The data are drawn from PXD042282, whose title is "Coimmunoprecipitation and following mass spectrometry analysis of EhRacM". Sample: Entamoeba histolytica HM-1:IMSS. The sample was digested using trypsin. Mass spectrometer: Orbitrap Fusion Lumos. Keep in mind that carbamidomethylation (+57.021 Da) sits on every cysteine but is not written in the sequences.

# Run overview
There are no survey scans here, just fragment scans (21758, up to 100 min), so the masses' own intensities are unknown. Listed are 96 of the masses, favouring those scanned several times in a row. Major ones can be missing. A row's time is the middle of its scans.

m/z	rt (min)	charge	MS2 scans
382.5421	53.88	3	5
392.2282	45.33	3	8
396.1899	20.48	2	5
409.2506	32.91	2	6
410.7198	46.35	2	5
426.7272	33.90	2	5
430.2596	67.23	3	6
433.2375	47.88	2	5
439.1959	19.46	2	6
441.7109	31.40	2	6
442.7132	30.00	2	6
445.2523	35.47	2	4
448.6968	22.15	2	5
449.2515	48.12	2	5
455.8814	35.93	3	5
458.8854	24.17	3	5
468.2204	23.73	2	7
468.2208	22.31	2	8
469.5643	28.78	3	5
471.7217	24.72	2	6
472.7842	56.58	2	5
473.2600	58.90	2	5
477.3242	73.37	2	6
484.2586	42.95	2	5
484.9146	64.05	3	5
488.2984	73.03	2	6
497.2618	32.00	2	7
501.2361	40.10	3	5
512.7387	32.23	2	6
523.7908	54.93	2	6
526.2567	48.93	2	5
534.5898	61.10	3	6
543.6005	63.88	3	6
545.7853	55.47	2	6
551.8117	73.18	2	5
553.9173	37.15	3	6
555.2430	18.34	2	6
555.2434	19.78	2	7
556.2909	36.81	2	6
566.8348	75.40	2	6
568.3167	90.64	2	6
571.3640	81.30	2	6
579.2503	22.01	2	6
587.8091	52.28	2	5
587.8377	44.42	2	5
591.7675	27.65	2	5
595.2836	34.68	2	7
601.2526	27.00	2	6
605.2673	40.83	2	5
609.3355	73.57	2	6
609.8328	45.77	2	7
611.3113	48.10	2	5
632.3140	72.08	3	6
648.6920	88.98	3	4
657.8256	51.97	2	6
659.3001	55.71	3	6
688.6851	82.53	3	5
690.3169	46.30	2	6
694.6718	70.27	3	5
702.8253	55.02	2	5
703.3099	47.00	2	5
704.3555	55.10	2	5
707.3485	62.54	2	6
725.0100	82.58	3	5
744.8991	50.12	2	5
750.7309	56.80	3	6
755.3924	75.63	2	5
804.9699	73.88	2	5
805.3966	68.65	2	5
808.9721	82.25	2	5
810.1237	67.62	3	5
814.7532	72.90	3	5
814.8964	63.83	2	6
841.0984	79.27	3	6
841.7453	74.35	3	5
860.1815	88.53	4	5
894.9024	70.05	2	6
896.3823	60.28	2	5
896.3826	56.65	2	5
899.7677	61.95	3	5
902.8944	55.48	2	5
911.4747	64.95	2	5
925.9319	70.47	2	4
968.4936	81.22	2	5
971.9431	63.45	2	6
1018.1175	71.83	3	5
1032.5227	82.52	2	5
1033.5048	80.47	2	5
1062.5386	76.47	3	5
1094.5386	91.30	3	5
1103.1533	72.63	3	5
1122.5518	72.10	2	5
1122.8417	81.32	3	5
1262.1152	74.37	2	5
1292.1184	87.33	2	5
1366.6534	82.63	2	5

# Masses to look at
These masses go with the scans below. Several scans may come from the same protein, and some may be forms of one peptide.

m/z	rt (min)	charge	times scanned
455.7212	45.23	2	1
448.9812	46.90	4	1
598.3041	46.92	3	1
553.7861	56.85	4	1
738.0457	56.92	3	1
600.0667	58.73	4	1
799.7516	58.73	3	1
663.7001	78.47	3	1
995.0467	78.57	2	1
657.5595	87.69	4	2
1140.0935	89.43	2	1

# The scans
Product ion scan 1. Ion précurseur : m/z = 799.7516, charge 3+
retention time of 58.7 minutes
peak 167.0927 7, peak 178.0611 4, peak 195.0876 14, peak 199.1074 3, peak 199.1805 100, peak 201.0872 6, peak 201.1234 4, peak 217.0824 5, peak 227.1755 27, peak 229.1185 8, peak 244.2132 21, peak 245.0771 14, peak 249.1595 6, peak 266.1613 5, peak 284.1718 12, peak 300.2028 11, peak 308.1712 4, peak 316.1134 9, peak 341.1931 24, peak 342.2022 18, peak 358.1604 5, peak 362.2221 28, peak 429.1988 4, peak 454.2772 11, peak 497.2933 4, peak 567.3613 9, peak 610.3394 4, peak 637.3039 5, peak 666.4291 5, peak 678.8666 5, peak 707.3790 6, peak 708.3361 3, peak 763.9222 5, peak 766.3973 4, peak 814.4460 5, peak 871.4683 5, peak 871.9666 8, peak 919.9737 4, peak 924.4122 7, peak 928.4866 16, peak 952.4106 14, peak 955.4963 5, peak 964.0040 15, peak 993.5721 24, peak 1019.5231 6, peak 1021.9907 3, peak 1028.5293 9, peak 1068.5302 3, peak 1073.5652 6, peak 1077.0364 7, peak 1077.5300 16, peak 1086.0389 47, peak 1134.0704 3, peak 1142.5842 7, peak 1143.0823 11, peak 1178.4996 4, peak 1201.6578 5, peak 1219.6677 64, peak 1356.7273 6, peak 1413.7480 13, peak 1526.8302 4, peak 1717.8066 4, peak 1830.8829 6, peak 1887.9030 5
Ion assignments: 284.1718 y2 | 341.1931 y3 | 454.2772 y4 | 567.3613 y5 | 666.4291 y6 | 993.5721 y9 | 497.2933 y9 2+ | 1219.6677 y11 | 610.3394 y11 2+ | 1356.7273 y12 | 678.8666 y12 2+ | 1413.7480 y13 | 707.3790 y13 2+ | 1526.8302 y14 | 763.9222 y14 2+ | 814.4460 y15 2+ | 871.4683 y16 2+ | 928.4866 y17 2+ | 964.0040 y18 2+ | 1028.5293 y19 2+ | 1086.0389 y20 2+ | 1142.5842 y21 2+ | 227.1755 b2 | 342.2022 b3 | 1830.8829 b17 | 266.1613 y2-H2O | 1201.6578 y11-H2O | 919.9737 y17-NH3 2+ | 955.4963 y18-NH3 2+ | 1019.5231 y19-H2O 2+ | 1077.0364 y20-H2O 2+ | 1077.5300 y20-NH3 2+ | 1134.0704 y21-NH3 2+ | 199.1805 a2 | 167.0927 internal-GH-CO | 195.0876 internal-GH | 199.1074 internal-PT | 201.0872 internal-EA | 201.1234 internal-LD-CO | 217.0824 internal-DE-CO | 229.1185 internal-LD | 245.0771 internal-DE | 308.1712 internal-LGH | 316.1134 internal-DEA | 358.1604 internal-LDE | 429.1988 internal-LDEA | 871.9666 y16 2+ 13C | 1143.0823 y21 2+ 13C
Best match: LLDEANNTLGHPEPTEVLIGHK (confidence 0.99)
Source protein: Hydroxylamine reductase, putative (EHI_004600, A0A8U0WP49)

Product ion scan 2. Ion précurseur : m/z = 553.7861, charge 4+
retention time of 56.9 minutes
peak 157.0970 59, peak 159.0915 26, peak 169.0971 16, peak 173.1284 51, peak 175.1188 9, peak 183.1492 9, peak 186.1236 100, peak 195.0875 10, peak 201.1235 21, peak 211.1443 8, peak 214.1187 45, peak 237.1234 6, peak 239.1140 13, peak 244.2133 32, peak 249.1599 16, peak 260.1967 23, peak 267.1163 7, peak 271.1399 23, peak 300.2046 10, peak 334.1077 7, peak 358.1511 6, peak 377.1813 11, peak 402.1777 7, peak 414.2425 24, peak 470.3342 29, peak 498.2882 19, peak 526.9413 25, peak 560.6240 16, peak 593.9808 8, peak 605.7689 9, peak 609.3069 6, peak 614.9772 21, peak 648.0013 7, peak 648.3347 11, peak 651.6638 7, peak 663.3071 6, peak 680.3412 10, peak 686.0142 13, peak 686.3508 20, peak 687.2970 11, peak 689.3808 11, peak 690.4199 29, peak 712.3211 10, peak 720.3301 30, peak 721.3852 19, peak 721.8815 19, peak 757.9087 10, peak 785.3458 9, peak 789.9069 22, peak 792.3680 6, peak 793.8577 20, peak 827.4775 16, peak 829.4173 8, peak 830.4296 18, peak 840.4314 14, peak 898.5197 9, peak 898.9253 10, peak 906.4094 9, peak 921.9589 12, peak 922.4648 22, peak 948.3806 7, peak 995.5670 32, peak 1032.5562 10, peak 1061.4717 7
Ion assignments: 260.1967 y2 | 470.3342 y4 | 690.4199 y6 | 827.4775 y7 | 414.2425 y7 2+ | 898.5197 y8 | 995.5670 y9 | 498.2882 y9 2+ | 721.3852 y13 2+ | 789.9069 y14 2+ | 526.9413 y14 3+ | 840.4314 y15 2+ | 560.6240 y15 3+ | 921.9589 y16 2+ | 614.9772 y16 3+ | 648.0013 y17 3+ | 686.0142 y18 3+ | 157.0970 b2 | 271.1399 b3 | 689.3808 y13-CH4SO 2+ | 757.9087 y14-CH4SO 2+ | 334.1077 internal-GEM[Oxidation] | 358.1511 internal-HGY | 377.1813 internal-NVY | 402.1777 internal-YTH | 648.3347 y17 3+ 13C | 686.3508 y18 3+ 13C | 721.8815 y13 2+ 13C | 922.4648 y16 2+ 13C
Best match: GVNVYTHGEM[Oxidation]LPAHGYPLLK (confidence 0.99)
Source protein: Hydroxylamine reductase, putative (EHI_004600, A0A8U0WP49)

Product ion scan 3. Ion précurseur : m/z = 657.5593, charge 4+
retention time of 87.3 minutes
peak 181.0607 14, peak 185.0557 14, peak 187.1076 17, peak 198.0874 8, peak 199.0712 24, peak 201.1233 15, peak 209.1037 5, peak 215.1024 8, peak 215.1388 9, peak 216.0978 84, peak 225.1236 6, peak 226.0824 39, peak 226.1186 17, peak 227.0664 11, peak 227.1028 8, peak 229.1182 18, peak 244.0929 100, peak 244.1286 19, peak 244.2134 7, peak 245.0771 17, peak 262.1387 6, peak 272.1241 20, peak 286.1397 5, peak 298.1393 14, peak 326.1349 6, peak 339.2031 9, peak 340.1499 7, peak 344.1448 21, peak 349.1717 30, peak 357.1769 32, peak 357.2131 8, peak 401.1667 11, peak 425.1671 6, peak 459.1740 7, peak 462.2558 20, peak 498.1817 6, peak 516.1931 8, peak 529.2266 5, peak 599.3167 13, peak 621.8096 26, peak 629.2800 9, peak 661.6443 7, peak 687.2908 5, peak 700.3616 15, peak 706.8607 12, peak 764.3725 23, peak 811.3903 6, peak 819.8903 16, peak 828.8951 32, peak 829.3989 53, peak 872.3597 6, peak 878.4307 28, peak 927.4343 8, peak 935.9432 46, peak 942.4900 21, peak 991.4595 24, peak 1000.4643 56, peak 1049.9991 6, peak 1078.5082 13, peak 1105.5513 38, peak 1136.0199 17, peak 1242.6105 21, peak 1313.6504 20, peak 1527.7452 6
Ion assignments: 262.1387 y2 | 349.1717 y3 | 462.2558 y4 | 599.3167 y5 | 700.3616 y6 | 829.3989 y7 | 942.4900 y8 | 1105.5513 y9 | 1242.6105 y10 | 621.8096 y10 2+ | 1313.6504 y11 | 706.8607 y12 2+ | 1527.7452 y13 | 764.3725 y13 2+ | 828.8951 y14 2+ | 878.4307 y15 2+ | 935.9432 y16 2+ | 1000.4643 y17 2+ | 1049.9991 y18 2+ | 1078.5082 y19 2+ | 1136.0199 y20 2+ | 244.0929 b2 | 357.1769 b3 | 529.2266 b5 | 872.3597 b8 | 244.1286 y2-H2O | 811.3903 y7-H2O | 819.8903 y14-H2O 2+ | 927.4343 y16-NH3 2+ | 991.4595 y17-H2O 2+ | 226.0824 b2-H2O | 227.0664 b2-NH3 | 340.1499 b3-NH3 | 216.0978 a2 | 187.1076 internal-DV-CO | 201.1233 internal-LS | 209.1037 internal-AH | 215.1024 internal-DV | 229.1182 internal-LN[Deamidated] | 245.0771 internal-ED | 272.1241 internal-N[Deamidated]GV | 286.1397 internal-LN[Deamidated]G | 326.1349 internal-VED-H2O | 344.1448 internal-VED | 401.1667 internal-N[Deamidated]GVE | 459.1740 internal-DVED
Best match: NELN[Deamidated]GVEDVEDVAHYIETHLSDK (confidence 0.98)
Source protein: Hydroxylamine reductase, putative (EHI_004600, A0A8U0WP49)

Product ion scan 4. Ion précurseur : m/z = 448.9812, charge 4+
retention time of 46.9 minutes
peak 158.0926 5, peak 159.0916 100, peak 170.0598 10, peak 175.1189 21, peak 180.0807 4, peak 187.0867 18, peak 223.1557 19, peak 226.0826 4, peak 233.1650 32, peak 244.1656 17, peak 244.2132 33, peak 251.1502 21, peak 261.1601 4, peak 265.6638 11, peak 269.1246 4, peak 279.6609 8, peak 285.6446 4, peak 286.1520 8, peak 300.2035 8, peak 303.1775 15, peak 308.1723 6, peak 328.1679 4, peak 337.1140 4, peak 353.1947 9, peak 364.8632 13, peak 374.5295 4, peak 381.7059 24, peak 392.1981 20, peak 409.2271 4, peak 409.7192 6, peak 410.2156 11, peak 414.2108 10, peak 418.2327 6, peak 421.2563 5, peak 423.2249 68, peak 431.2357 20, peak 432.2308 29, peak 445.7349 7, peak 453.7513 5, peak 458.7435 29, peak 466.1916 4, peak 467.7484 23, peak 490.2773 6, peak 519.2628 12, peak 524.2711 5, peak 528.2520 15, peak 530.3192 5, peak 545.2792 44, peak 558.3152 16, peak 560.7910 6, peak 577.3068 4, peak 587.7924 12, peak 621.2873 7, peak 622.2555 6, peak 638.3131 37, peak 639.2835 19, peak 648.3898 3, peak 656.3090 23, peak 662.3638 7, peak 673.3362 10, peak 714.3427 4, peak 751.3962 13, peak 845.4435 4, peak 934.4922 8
Ion assignments: 175.1189 y1 | 303.1775 y2 | 431.2357 y3 | 545.2792 y4 | 673.3362 y5 | 251.1502 b2 | 421.2563 b4 | 558.3152 b5 | 279.6609 b5 2+ | 353.1947 b6 2+ | 381.7059 b7 2+ | 432.2308 b8 2+ | 934.4922 b9 | 467.7484 b9 2+ | 560.7910 b10 2+ | 158.0926 y1-NH3 | 286.1520 y2-NH3 | 414.2108 y3-NH3 | 528.2520 y4-NH3 | 656.3090 y5-NH3 | 845.4435 b8-H2O | 423.2249 b8-H2O 2+ | 458.7435 b9-H2O 2+ | 223.1557 a2 | 530.3192 a5 | 308.1723 internal-IGH | 159.0916 immonium W
Best match: HLIGHFGTAWQNQQR (confidence 0.99)
Source protein: Hydroxylamine reductase, putative (EHI_004600, A0A8U0WP49)

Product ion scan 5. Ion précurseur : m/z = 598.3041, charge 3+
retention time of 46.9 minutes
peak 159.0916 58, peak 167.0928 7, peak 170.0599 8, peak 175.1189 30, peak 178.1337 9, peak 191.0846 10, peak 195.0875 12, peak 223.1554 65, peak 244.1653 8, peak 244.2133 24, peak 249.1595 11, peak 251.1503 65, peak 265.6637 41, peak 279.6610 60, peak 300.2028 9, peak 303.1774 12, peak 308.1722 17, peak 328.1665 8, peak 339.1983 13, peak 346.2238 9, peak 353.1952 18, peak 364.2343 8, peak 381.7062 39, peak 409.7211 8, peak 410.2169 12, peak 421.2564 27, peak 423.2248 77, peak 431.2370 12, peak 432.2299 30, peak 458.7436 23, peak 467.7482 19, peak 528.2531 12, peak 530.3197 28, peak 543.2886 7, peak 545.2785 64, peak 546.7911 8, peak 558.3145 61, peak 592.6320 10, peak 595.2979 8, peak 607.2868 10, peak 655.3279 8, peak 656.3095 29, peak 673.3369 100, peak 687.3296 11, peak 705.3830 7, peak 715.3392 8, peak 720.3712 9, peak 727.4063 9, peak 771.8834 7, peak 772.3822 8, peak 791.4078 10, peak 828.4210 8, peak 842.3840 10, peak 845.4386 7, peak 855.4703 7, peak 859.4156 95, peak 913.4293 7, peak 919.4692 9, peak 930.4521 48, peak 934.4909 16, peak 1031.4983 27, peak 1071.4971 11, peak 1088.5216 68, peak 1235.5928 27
Same neutral mass as scan 4, at another charge and at about the same time. Shared peaks include that scan's b8 2+, b9, b9 2+, y1, y2, y3, y4 and y5.
Ion assignments: 175.1189 y1 | 303.1774 y2 | 431.2370 y3 | 545.2785 y4 | 673.3369 y5 | 859.4156 y6 | 930.4521 y7 | 1031.4983 y8 | 1088.5216 y9 | 1235.5928 y10 | 715.3392 y12 2+ | 771.8834 y13 2+ | 828.4210 y14 2+ | 251.1503 b2 | 364.2343 b3 | 421.2564 b4 | 558.3145 b5 | 279.6610 b5 2+ | 705.3830 b6 | 353.1952 b6 2+ | 381.7062 b7 2+ | 432.2299 b8 2+ | 934.4909 b9 | 467.7482 b9 2+ | 528.2531 y4-NH3 | 656.3095 y5-NH3 | 842.3840 y6-NH3 | 913.4293 y7-NH3 | 1071.4971 y9-NH3 | 346.2238 b3-H2O | 845.4386 b8-H2O | 423.2248 b8-H2O 2+ | 458.7436 b9-H2O 2+ | 223.1554 a2 | 530.3197 a5 | 592.6320 prec-NH3 3+ | 167.0928 internal-GH-CO | 195.0875 internal-GH | 308.1722 internal-IGH | 159.0916 immonium W | 772.3822 y13 2+ 13C
Best match: HLIGHFGTAWQNQQR (confidence 0.99)
Source protein: Hydroxylamine reductase, putative (EHI_004600, A0A8U0WP49)

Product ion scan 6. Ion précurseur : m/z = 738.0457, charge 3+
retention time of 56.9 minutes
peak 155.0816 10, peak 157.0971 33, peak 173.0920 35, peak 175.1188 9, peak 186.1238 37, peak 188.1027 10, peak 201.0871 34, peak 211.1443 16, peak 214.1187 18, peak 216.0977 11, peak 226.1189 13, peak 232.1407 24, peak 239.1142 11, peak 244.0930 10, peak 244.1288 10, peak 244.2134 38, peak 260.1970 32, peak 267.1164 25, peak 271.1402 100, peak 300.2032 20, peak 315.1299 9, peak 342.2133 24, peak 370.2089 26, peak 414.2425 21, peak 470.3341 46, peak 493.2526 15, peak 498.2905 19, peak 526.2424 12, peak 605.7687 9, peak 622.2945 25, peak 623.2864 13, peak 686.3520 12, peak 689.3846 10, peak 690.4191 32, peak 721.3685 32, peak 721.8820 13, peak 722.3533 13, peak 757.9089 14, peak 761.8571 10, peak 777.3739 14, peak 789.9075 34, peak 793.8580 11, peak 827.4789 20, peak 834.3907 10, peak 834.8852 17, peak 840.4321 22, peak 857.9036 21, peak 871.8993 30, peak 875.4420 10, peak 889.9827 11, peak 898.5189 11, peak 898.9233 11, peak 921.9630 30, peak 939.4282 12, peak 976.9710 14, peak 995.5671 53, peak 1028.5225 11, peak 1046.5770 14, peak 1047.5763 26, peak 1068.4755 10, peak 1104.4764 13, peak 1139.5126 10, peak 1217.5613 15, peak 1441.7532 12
Same neutral mass as scan 2, in a different charge state and at about the same time. Recurring here: scan 2's y7, y7 2+, y8, y9, y9 2+, y14 2+, y15 2+ and y16 2+.
Ion assignments: 260.1970 y2 | 470.3341 y4 | 690.4191 y6 | 827.4789 y7 | 414.2425 y7 2+ | 898.5189 y8 | 995.5671 y9 | 498.2905 y9 2+ | 1441.7532 y13 | 789.9075 y14 2+ | 840.4321 y15 2+ | 921.9630 y16 2+ | 1028.5225 y18 2+ | 157.0971 b2 | 271.1402 b3 | 370.2089 b4 | 1104.4764 b10 | 1217.5613 b11 | 761.8571 b14 2+ | 871.8993 b16 2+ | 976.9710 b18 2+ | 757.9089 y14-CH4SO 2+ | 939.4282 b9-H2O | 342.2133 a4 | 186.1238 internal-VN-CO | 211.1443 internal-LP | 214.1187 internal-VN | 239.1142 internal-TH | 526.2424 internal-PAHGY
Best match: GVNVYTHGEM[Oxidation]LPAHGYPLLK (confidence 0.99)
Source protein: Hydroxylamine reductase, putative (EHI_004600, A0A8U0WP49)

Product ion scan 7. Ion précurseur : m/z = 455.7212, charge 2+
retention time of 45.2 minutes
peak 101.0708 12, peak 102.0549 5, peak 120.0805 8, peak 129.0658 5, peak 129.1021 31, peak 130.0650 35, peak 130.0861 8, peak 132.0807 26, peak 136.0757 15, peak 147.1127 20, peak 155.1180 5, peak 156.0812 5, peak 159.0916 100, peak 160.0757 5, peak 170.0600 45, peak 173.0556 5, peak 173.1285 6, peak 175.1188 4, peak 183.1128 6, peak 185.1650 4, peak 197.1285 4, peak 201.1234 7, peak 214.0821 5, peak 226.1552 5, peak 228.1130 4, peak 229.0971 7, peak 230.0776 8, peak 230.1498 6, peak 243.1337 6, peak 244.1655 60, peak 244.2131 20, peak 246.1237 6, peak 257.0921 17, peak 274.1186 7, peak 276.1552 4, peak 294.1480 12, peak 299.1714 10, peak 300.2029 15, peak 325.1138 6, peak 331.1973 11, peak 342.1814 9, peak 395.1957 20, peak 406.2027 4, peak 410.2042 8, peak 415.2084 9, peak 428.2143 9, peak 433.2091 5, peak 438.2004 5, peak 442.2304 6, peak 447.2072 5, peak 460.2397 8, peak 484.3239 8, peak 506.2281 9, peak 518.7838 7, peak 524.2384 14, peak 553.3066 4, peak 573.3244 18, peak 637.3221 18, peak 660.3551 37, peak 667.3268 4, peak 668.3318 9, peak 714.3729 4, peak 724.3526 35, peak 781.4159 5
Ion assignments: 147.1127 y1 | 294.1480 y2 | 395.1957 y3 | 524.2384 y4 | 637.3221 y5 | 724.3526 y6 | 274.1186 b2 | 129.1021 y1-H2O | 130.0861 y1-NH3 | 230.1498 y2-CH4SO | 331.1973 y3-CH4SO | 460.2397 y4-CH4SO | 506.2281 y4-H2O | 573.3244 y5-CH4SO | 660.3551 y6-CH4SO | 246.1237 a2 | 447.2072 prec-NH3 2+ | 102.0549 immonium E | 159.0916 immonium W
Best match: WSLETM[Oxidation]K (confidence 0.99)
Source protein: Hydroxylamine reductase, putative (EHI_004600, A0A8U0WP49)

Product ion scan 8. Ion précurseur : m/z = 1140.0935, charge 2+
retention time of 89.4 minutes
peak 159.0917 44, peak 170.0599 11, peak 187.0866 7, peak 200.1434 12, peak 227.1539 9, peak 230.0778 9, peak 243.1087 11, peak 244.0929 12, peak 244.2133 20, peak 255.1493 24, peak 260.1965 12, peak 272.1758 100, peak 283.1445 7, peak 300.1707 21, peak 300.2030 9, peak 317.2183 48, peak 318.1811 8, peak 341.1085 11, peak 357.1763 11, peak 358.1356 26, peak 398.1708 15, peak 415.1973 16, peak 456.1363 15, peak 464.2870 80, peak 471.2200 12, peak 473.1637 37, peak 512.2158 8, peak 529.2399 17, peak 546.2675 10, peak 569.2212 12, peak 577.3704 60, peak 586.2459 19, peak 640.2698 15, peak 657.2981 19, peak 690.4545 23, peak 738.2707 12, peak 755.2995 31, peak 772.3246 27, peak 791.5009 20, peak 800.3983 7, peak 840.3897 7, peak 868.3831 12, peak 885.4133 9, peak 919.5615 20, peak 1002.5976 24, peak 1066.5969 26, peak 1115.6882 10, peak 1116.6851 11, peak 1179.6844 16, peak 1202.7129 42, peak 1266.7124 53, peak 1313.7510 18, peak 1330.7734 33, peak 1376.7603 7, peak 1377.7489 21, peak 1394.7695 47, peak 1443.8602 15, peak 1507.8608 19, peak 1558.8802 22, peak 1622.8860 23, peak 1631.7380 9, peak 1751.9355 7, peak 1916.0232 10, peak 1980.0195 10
Ion assignments: 260.1965 y2 | 317.2183 y3 | 464.2870 y4 | 577.3704 y5 | 690.4545 y6 | 791.5009 y7 | 919.5615 y8 | 1066.5969 y9 | 1179.6844 y10 | 1266.7124 y11 | 1394.7695 y12 | 1507.8608 y13 | 1622.8860 y14 | 1980.0195 y17 | 300.1707 b2 | 415.1973 b3 | 529.2399 b4 | 657.2981 b5 | 772.3246 b6 | 885.4133 b7 | 1002.5976 y9-CH4SO | 1115.6882 y10-CH4SO | 1202.7129 y11-CH4SO | 1330.7734 y12-CH4SO | 1376.7603 y12-H2O | 1377.7489 y12-NH3 | 1443.8602 y13-CH4SO | 1558.8802 y14-CH4SO | 1916.0232 y17-CH4SO | 512.2158 b4-NH3 | 640.2698 b5-NH3 | 755.2995 b6-NH3 | 868.3831 b7-NH3 | 272.1758 a2 | 230.0778 internal-DN | 243.1087 internal-NQ | 244.0929 internal-QD | 318.1811 internal-IFG | 357.1763 internal-QDI | 358.1356 internal-DNQ | 471.2200 internal-IDNQ | 473.1637 internal-DNQD | 159.0917 immonium W | 1116.6851 y10-CH4SO 13C
Best match: WIDNQDIQSLM[Oxidation]QTIIFGLK (confidence 0.99)
Source protein: Hydroxylamine reductase, putative (EHI_004600, A0A8U0WP49)

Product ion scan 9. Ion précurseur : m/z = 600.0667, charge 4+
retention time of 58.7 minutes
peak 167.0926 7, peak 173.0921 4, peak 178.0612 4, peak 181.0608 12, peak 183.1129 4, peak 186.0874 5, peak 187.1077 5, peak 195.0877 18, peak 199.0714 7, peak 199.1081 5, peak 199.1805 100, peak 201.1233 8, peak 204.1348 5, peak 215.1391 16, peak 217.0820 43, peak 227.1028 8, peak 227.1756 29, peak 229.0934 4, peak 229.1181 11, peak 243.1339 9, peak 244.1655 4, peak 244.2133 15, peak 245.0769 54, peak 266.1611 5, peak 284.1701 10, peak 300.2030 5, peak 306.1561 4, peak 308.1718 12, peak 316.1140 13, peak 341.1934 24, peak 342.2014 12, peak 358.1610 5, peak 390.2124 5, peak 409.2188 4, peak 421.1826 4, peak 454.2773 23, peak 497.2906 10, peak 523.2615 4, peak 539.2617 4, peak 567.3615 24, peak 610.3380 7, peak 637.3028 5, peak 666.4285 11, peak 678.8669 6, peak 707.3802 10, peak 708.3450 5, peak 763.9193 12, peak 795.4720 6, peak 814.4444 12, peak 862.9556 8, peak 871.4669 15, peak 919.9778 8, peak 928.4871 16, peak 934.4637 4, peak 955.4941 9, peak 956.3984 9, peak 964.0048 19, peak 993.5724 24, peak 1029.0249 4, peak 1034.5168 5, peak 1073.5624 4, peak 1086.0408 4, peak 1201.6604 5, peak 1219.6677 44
Same neutral mass as scan 1, in a different charge state and at about the same time. Shared peaks include that scan's y12 2+, y13 2+, y14 2+, y15 2+, y16 2+, y17 2+, y18 2+ and y20 2+.
Ion assignments: 284.1701 y2 | 341.1934 y3 | 454.2773 y4 | 567.3615 y5 | 666.4285 y6 | 795.4720 y7 | 993.5724 y9 | 497.2906 y9 2+ | 1219.6677 y11 | 610.3380 y11 2+ | 678.8669 y12 2+ | 707.3802 y13 2+ | 763.9193 y14 2+ | 814.4444 y15 2+ | 871.4669 y16 2+ | 928.4871 y17 2+ | 964.0048 y18 2+ | 1086.0408 y20 2+ | 227.1756 b2 | 342.2014 b3 | 1029.0249 b19 2+ | 266.1611 y2-H2O | 1201.6604 y11-H2O | 862.9556 y16-NH3 2+ | 919.9778 y17-NH3 2+ | 955.4941 y18-NH3 2+ | 199.1805 a2 | 167.0926 internal-GH-CO | 186.0874 internal-AN | 195.0877 internal-GH | 199.1081 internal-PT | 201.1233 internal-LD-CO | 215.1391 internal-TL | 217.0820 internal-DE-CO | 227.1028 internal-PE | 229.0934 internal-NN | 229.1181 internal-LD | 245.0769 internal-DE | 308.1718 internal-LGH | 316.1140 internal-DEA | 358.1610 internal-LDE | 409.2188 internal-TLGH | 421.1826 internal-GHPE
Best match: LLDEANNTLGHPEPTEVLIGHK (confidence 0.99)
Source protein: Hydroxylamine reductase, putative (EHI_004600, A0A8U0WP49)

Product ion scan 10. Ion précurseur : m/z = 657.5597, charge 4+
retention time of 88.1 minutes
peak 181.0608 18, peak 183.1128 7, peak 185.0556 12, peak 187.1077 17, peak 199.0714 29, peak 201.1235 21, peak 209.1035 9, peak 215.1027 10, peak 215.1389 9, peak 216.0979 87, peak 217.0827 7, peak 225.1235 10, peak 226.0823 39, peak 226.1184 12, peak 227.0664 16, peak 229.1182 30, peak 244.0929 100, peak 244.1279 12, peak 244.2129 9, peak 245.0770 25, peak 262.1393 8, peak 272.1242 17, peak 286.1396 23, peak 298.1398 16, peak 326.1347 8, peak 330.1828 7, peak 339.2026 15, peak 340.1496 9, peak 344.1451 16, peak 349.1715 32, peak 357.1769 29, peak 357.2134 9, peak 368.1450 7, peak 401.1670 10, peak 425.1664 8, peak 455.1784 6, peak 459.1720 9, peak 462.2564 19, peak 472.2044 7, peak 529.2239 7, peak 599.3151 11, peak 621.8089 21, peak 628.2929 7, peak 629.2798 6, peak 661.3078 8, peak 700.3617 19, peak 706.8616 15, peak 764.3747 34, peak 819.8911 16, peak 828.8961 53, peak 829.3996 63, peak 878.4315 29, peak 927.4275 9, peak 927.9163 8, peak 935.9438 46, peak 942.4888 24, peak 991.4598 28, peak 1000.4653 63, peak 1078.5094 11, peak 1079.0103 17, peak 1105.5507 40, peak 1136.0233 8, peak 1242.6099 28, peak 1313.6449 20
Same precursor as scan 3. Recurring here: scan 3's y12 2+, y13 2+, y14 2+, y15 2+, y16 2+, y17 2+, y19 2+ and y20 2+.
Ion assignments: 262.1393 y2 | 349.1715 y3 | 462.2564 y4 | 599.3151 y5 | 700.3617 y6 | 829.3996 y7 | 942.4888 y8 | 1105.5507 y9 | 1242.6099 y10 | 621.8089 y10 2+ | 1313.6449 y11 | 706.8616 y12 2+ | 764.3747 y13 2+ | 828.8961 y14 2+ | 878.4315 y15 2+ | 935.9438 y16 2+ | 1000.4653 y17 2+ | 1078.5094 y19 2+ | 1136.0233 y20 2+ | 244.0929 b2 | 357.1769 b3 | 472.2044 b4 | 529.2239 b5 | 628.2929 b6 | 244.1279 y2-H2O | 819.8911 y14-H2O 2+ | 927.4275 y16-NH3 2+ | 991.4598 y17-H2O 2+ | 226.0823 b2-H2O | 227.0664 b2-NH3 | 340.1496 b3-NH3 | 455.1784 b4-NH3 | 216.0979 a2 | 183.1128 internal-LS-H2O | 187.1077 internal-DV-CO | 201.1235 internal-LS | 209.1035 internal-AH | 215.1027 internal-DV | 217.0827 internal-ED-CO | 229.1182 internal-LN[Deamidated] | 245.0770 internal-ED | 272.1242 internal-N[Deamidated]GV | 286.1396 internal-LN[Deamidated]G | 326.1347 internal-VED-H2O | 344.1451 internal-VED | 401.1670 internal-N[Deamidated]GVE | 459.1720 internal-DVED | 1079.0103 y19 2+ 13C
Best match: NELN[Deamidated]GVEDVEDVAHYIETHLSDK (confidence 0.99)
Source protein: Hydroxylamine reductase, putative (EHI_004600, A0A8U0WP49)

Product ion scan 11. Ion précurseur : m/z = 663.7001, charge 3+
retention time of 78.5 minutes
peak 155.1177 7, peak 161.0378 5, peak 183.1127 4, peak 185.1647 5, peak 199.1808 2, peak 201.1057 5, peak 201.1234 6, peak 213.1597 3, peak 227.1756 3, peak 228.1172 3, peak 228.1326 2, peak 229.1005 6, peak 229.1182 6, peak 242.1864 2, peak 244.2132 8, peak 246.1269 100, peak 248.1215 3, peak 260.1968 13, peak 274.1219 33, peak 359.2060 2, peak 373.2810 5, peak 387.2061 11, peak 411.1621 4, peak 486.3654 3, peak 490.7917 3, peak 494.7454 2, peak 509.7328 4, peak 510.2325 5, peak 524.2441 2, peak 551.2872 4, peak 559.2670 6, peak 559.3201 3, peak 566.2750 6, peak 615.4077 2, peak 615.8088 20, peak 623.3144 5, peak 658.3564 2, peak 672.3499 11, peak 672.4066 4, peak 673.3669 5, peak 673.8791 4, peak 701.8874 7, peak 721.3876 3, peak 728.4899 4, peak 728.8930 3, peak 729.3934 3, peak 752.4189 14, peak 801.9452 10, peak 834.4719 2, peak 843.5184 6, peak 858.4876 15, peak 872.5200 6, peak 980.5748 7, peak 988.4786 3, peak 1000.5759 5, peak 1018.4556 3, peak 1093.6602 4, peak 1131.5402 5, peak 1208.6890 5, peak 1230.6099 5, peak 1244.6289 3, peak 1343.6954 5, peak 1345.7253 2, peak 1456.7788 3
Ion assignments: 260.1968 y2 | 373.2810 y3 | 486.3654 y4 | 615.4077 y5 | 728.4899 y6 | 843.5184 y7 | 980.5748 y8 | 490.7917 y8 2+ | 1093.6602 y9 | 1208.6890 y10 | 701.8874 y12 2+ | 752.4189 y13 2+ | 801.9452 y14 2+ | 858.4876 y15 2+ | 274.1219 b2 | 387.2061 b3 | 242.1864 y2-H2O | 246.1269 a2 | 183.1127 internal-VT-H2O | 185.1647 internal-LV-CO | 199.1808 internal-IL-CO | 201.1234 internal-VT | 213.1597 internal-LV | 227.1756 internal-IL | 229.1182 internal-DL | 411.1621 internal-TGHD
Best match: CILVTGHDLHDLELLLK (confidence 0.99)
Source protein: Hydroxylamine reductase, putative (EHI_004600, A0A8U0WP49)

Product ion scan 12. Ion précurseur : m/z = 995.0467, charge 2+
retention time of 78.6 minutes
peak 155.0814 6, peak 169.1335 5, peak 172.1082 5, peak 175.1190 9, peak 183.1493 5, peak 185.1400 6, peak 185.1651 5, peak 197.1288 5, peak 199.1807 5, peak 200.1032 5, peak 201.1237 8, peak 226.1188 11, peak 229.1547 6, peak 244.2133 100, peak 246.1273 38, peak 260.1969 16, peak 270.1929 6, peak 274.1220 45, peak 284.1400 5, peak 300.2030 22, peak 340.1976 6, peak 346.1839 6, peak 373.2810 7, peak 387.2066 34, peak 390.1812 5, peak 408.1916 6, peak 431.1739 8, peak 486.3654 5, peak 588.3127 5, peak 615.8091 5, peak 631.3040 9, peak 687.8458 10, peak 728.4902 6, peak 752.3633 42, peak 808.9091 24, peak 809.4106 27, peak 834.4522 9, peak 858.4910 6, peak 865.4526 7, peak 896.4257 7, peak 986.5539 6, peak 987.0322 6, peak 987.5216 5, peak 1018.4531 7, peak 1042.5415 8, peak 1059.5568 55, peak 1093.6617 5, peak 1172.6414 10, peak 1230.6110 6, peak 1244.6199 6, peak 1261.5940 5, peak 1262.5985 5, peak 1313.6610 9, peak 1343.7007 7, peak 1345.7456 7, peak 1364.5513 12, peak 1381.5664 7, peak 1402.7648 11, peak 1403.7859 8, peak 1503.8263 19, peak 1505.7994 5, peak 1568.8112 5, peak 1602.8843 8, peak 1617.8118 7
Same neutral mass as scan 11, at another charge and at about the same time. Recurring here: scan 11's b2, b3, y2, y3, y4, y6, y9 and y15 2+.
Ion assignments: 260.1969 y2 | 373.2810 y3 | 486.3654 y4 | 728.4902 y6 | 1093.6617 y9 | 1345.7456 y11 | 1402.7648 y12 | 1503.8263 y13 | 1602.8843 y14 | 858.4910 y15 2+ | 274.1220 b2 | 387.2066 b3 | 896.4257 b8 | 1261.5940 b11 | 631.3040 b11 2+ | 687.8458 b12 2+ | 752.3633 b13 2+ | 808.9091 b14 2+ | 865.4526 b15 2+ | 246.1273 a2 | 201.1237 internal-VT | 809.4106 b14 2+ 13C | 1262.5985 b11 13C
Best match: CILVTGHDLHDLELLLK (confidence 0.99)
Source protein: Hydroxylamine reductase, putative (EHI_004600, A0A8U0WP49)

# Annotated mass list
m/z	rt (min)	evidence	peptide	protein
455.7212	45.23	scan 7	WSLETM[Oxidation]K	Hydroxylamine reductase, putative (A0A8U0WP49)
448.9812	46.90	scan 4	HLIGHFGTAWQNQQR	Hydroxylamine reductase, putative (A0A8U0WP49)
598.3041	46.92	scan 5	HLIGHFGTAWQNQQR	Hydroxylamine reductase, putative (A0A8U0WP49)
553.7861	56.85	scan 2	GVNVYTHGEM[Oxidation]LPAHGYPLLK	Hydroxylamine reductase, putative (A0A8U0WP49)
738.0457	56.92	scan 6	GVNVYTHGEM[Oxidation]LPAHGYPLLK	Hydroxylamine reductase, putative (A0A8U0WP49)
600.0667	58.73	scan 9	LLDEANNTLGHPEPTEVLIGHK	Hydroxylamine reductase, putative (A0A8U0WP49)
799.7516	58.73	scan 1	LLDEANNTLGHPEPTEVLIGHK	Hydroxylamine reductase, putative (A0A8U0WP49)
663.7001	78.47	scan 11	CILVTGHDLHDLELLLK	Hydroxylamine reductase, putative (A0A8U0WP49)
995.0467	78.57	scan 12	CILVTGHDLHDLELLLK	Hydroxylamine reductase, putative (A0A8U0WP49)
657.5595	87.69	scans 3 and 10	NELN[Deamidated]GVEDVEDVAHYIETHLSDK	Hydroxylamine reductase, putative (A0A8U0WP49)
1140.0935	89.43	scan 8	WIDNQDIQSLM[Oxidation]QTIIFGLK	Hydroxylamine reductase, putative (A0A8U0WP49)

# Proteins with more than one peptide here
- Scans 1, 2, 3, 4, 5, 6, 7, 8, 9, 10, 11 and 12: 7 peptides of Hydroxylamine reductase, putative (EHI_004600, A0A8U0WP49). These scans cover residues 105-127, 132-150, 201-229, 233-249, 255-274 and 278-292 of its 539 residues.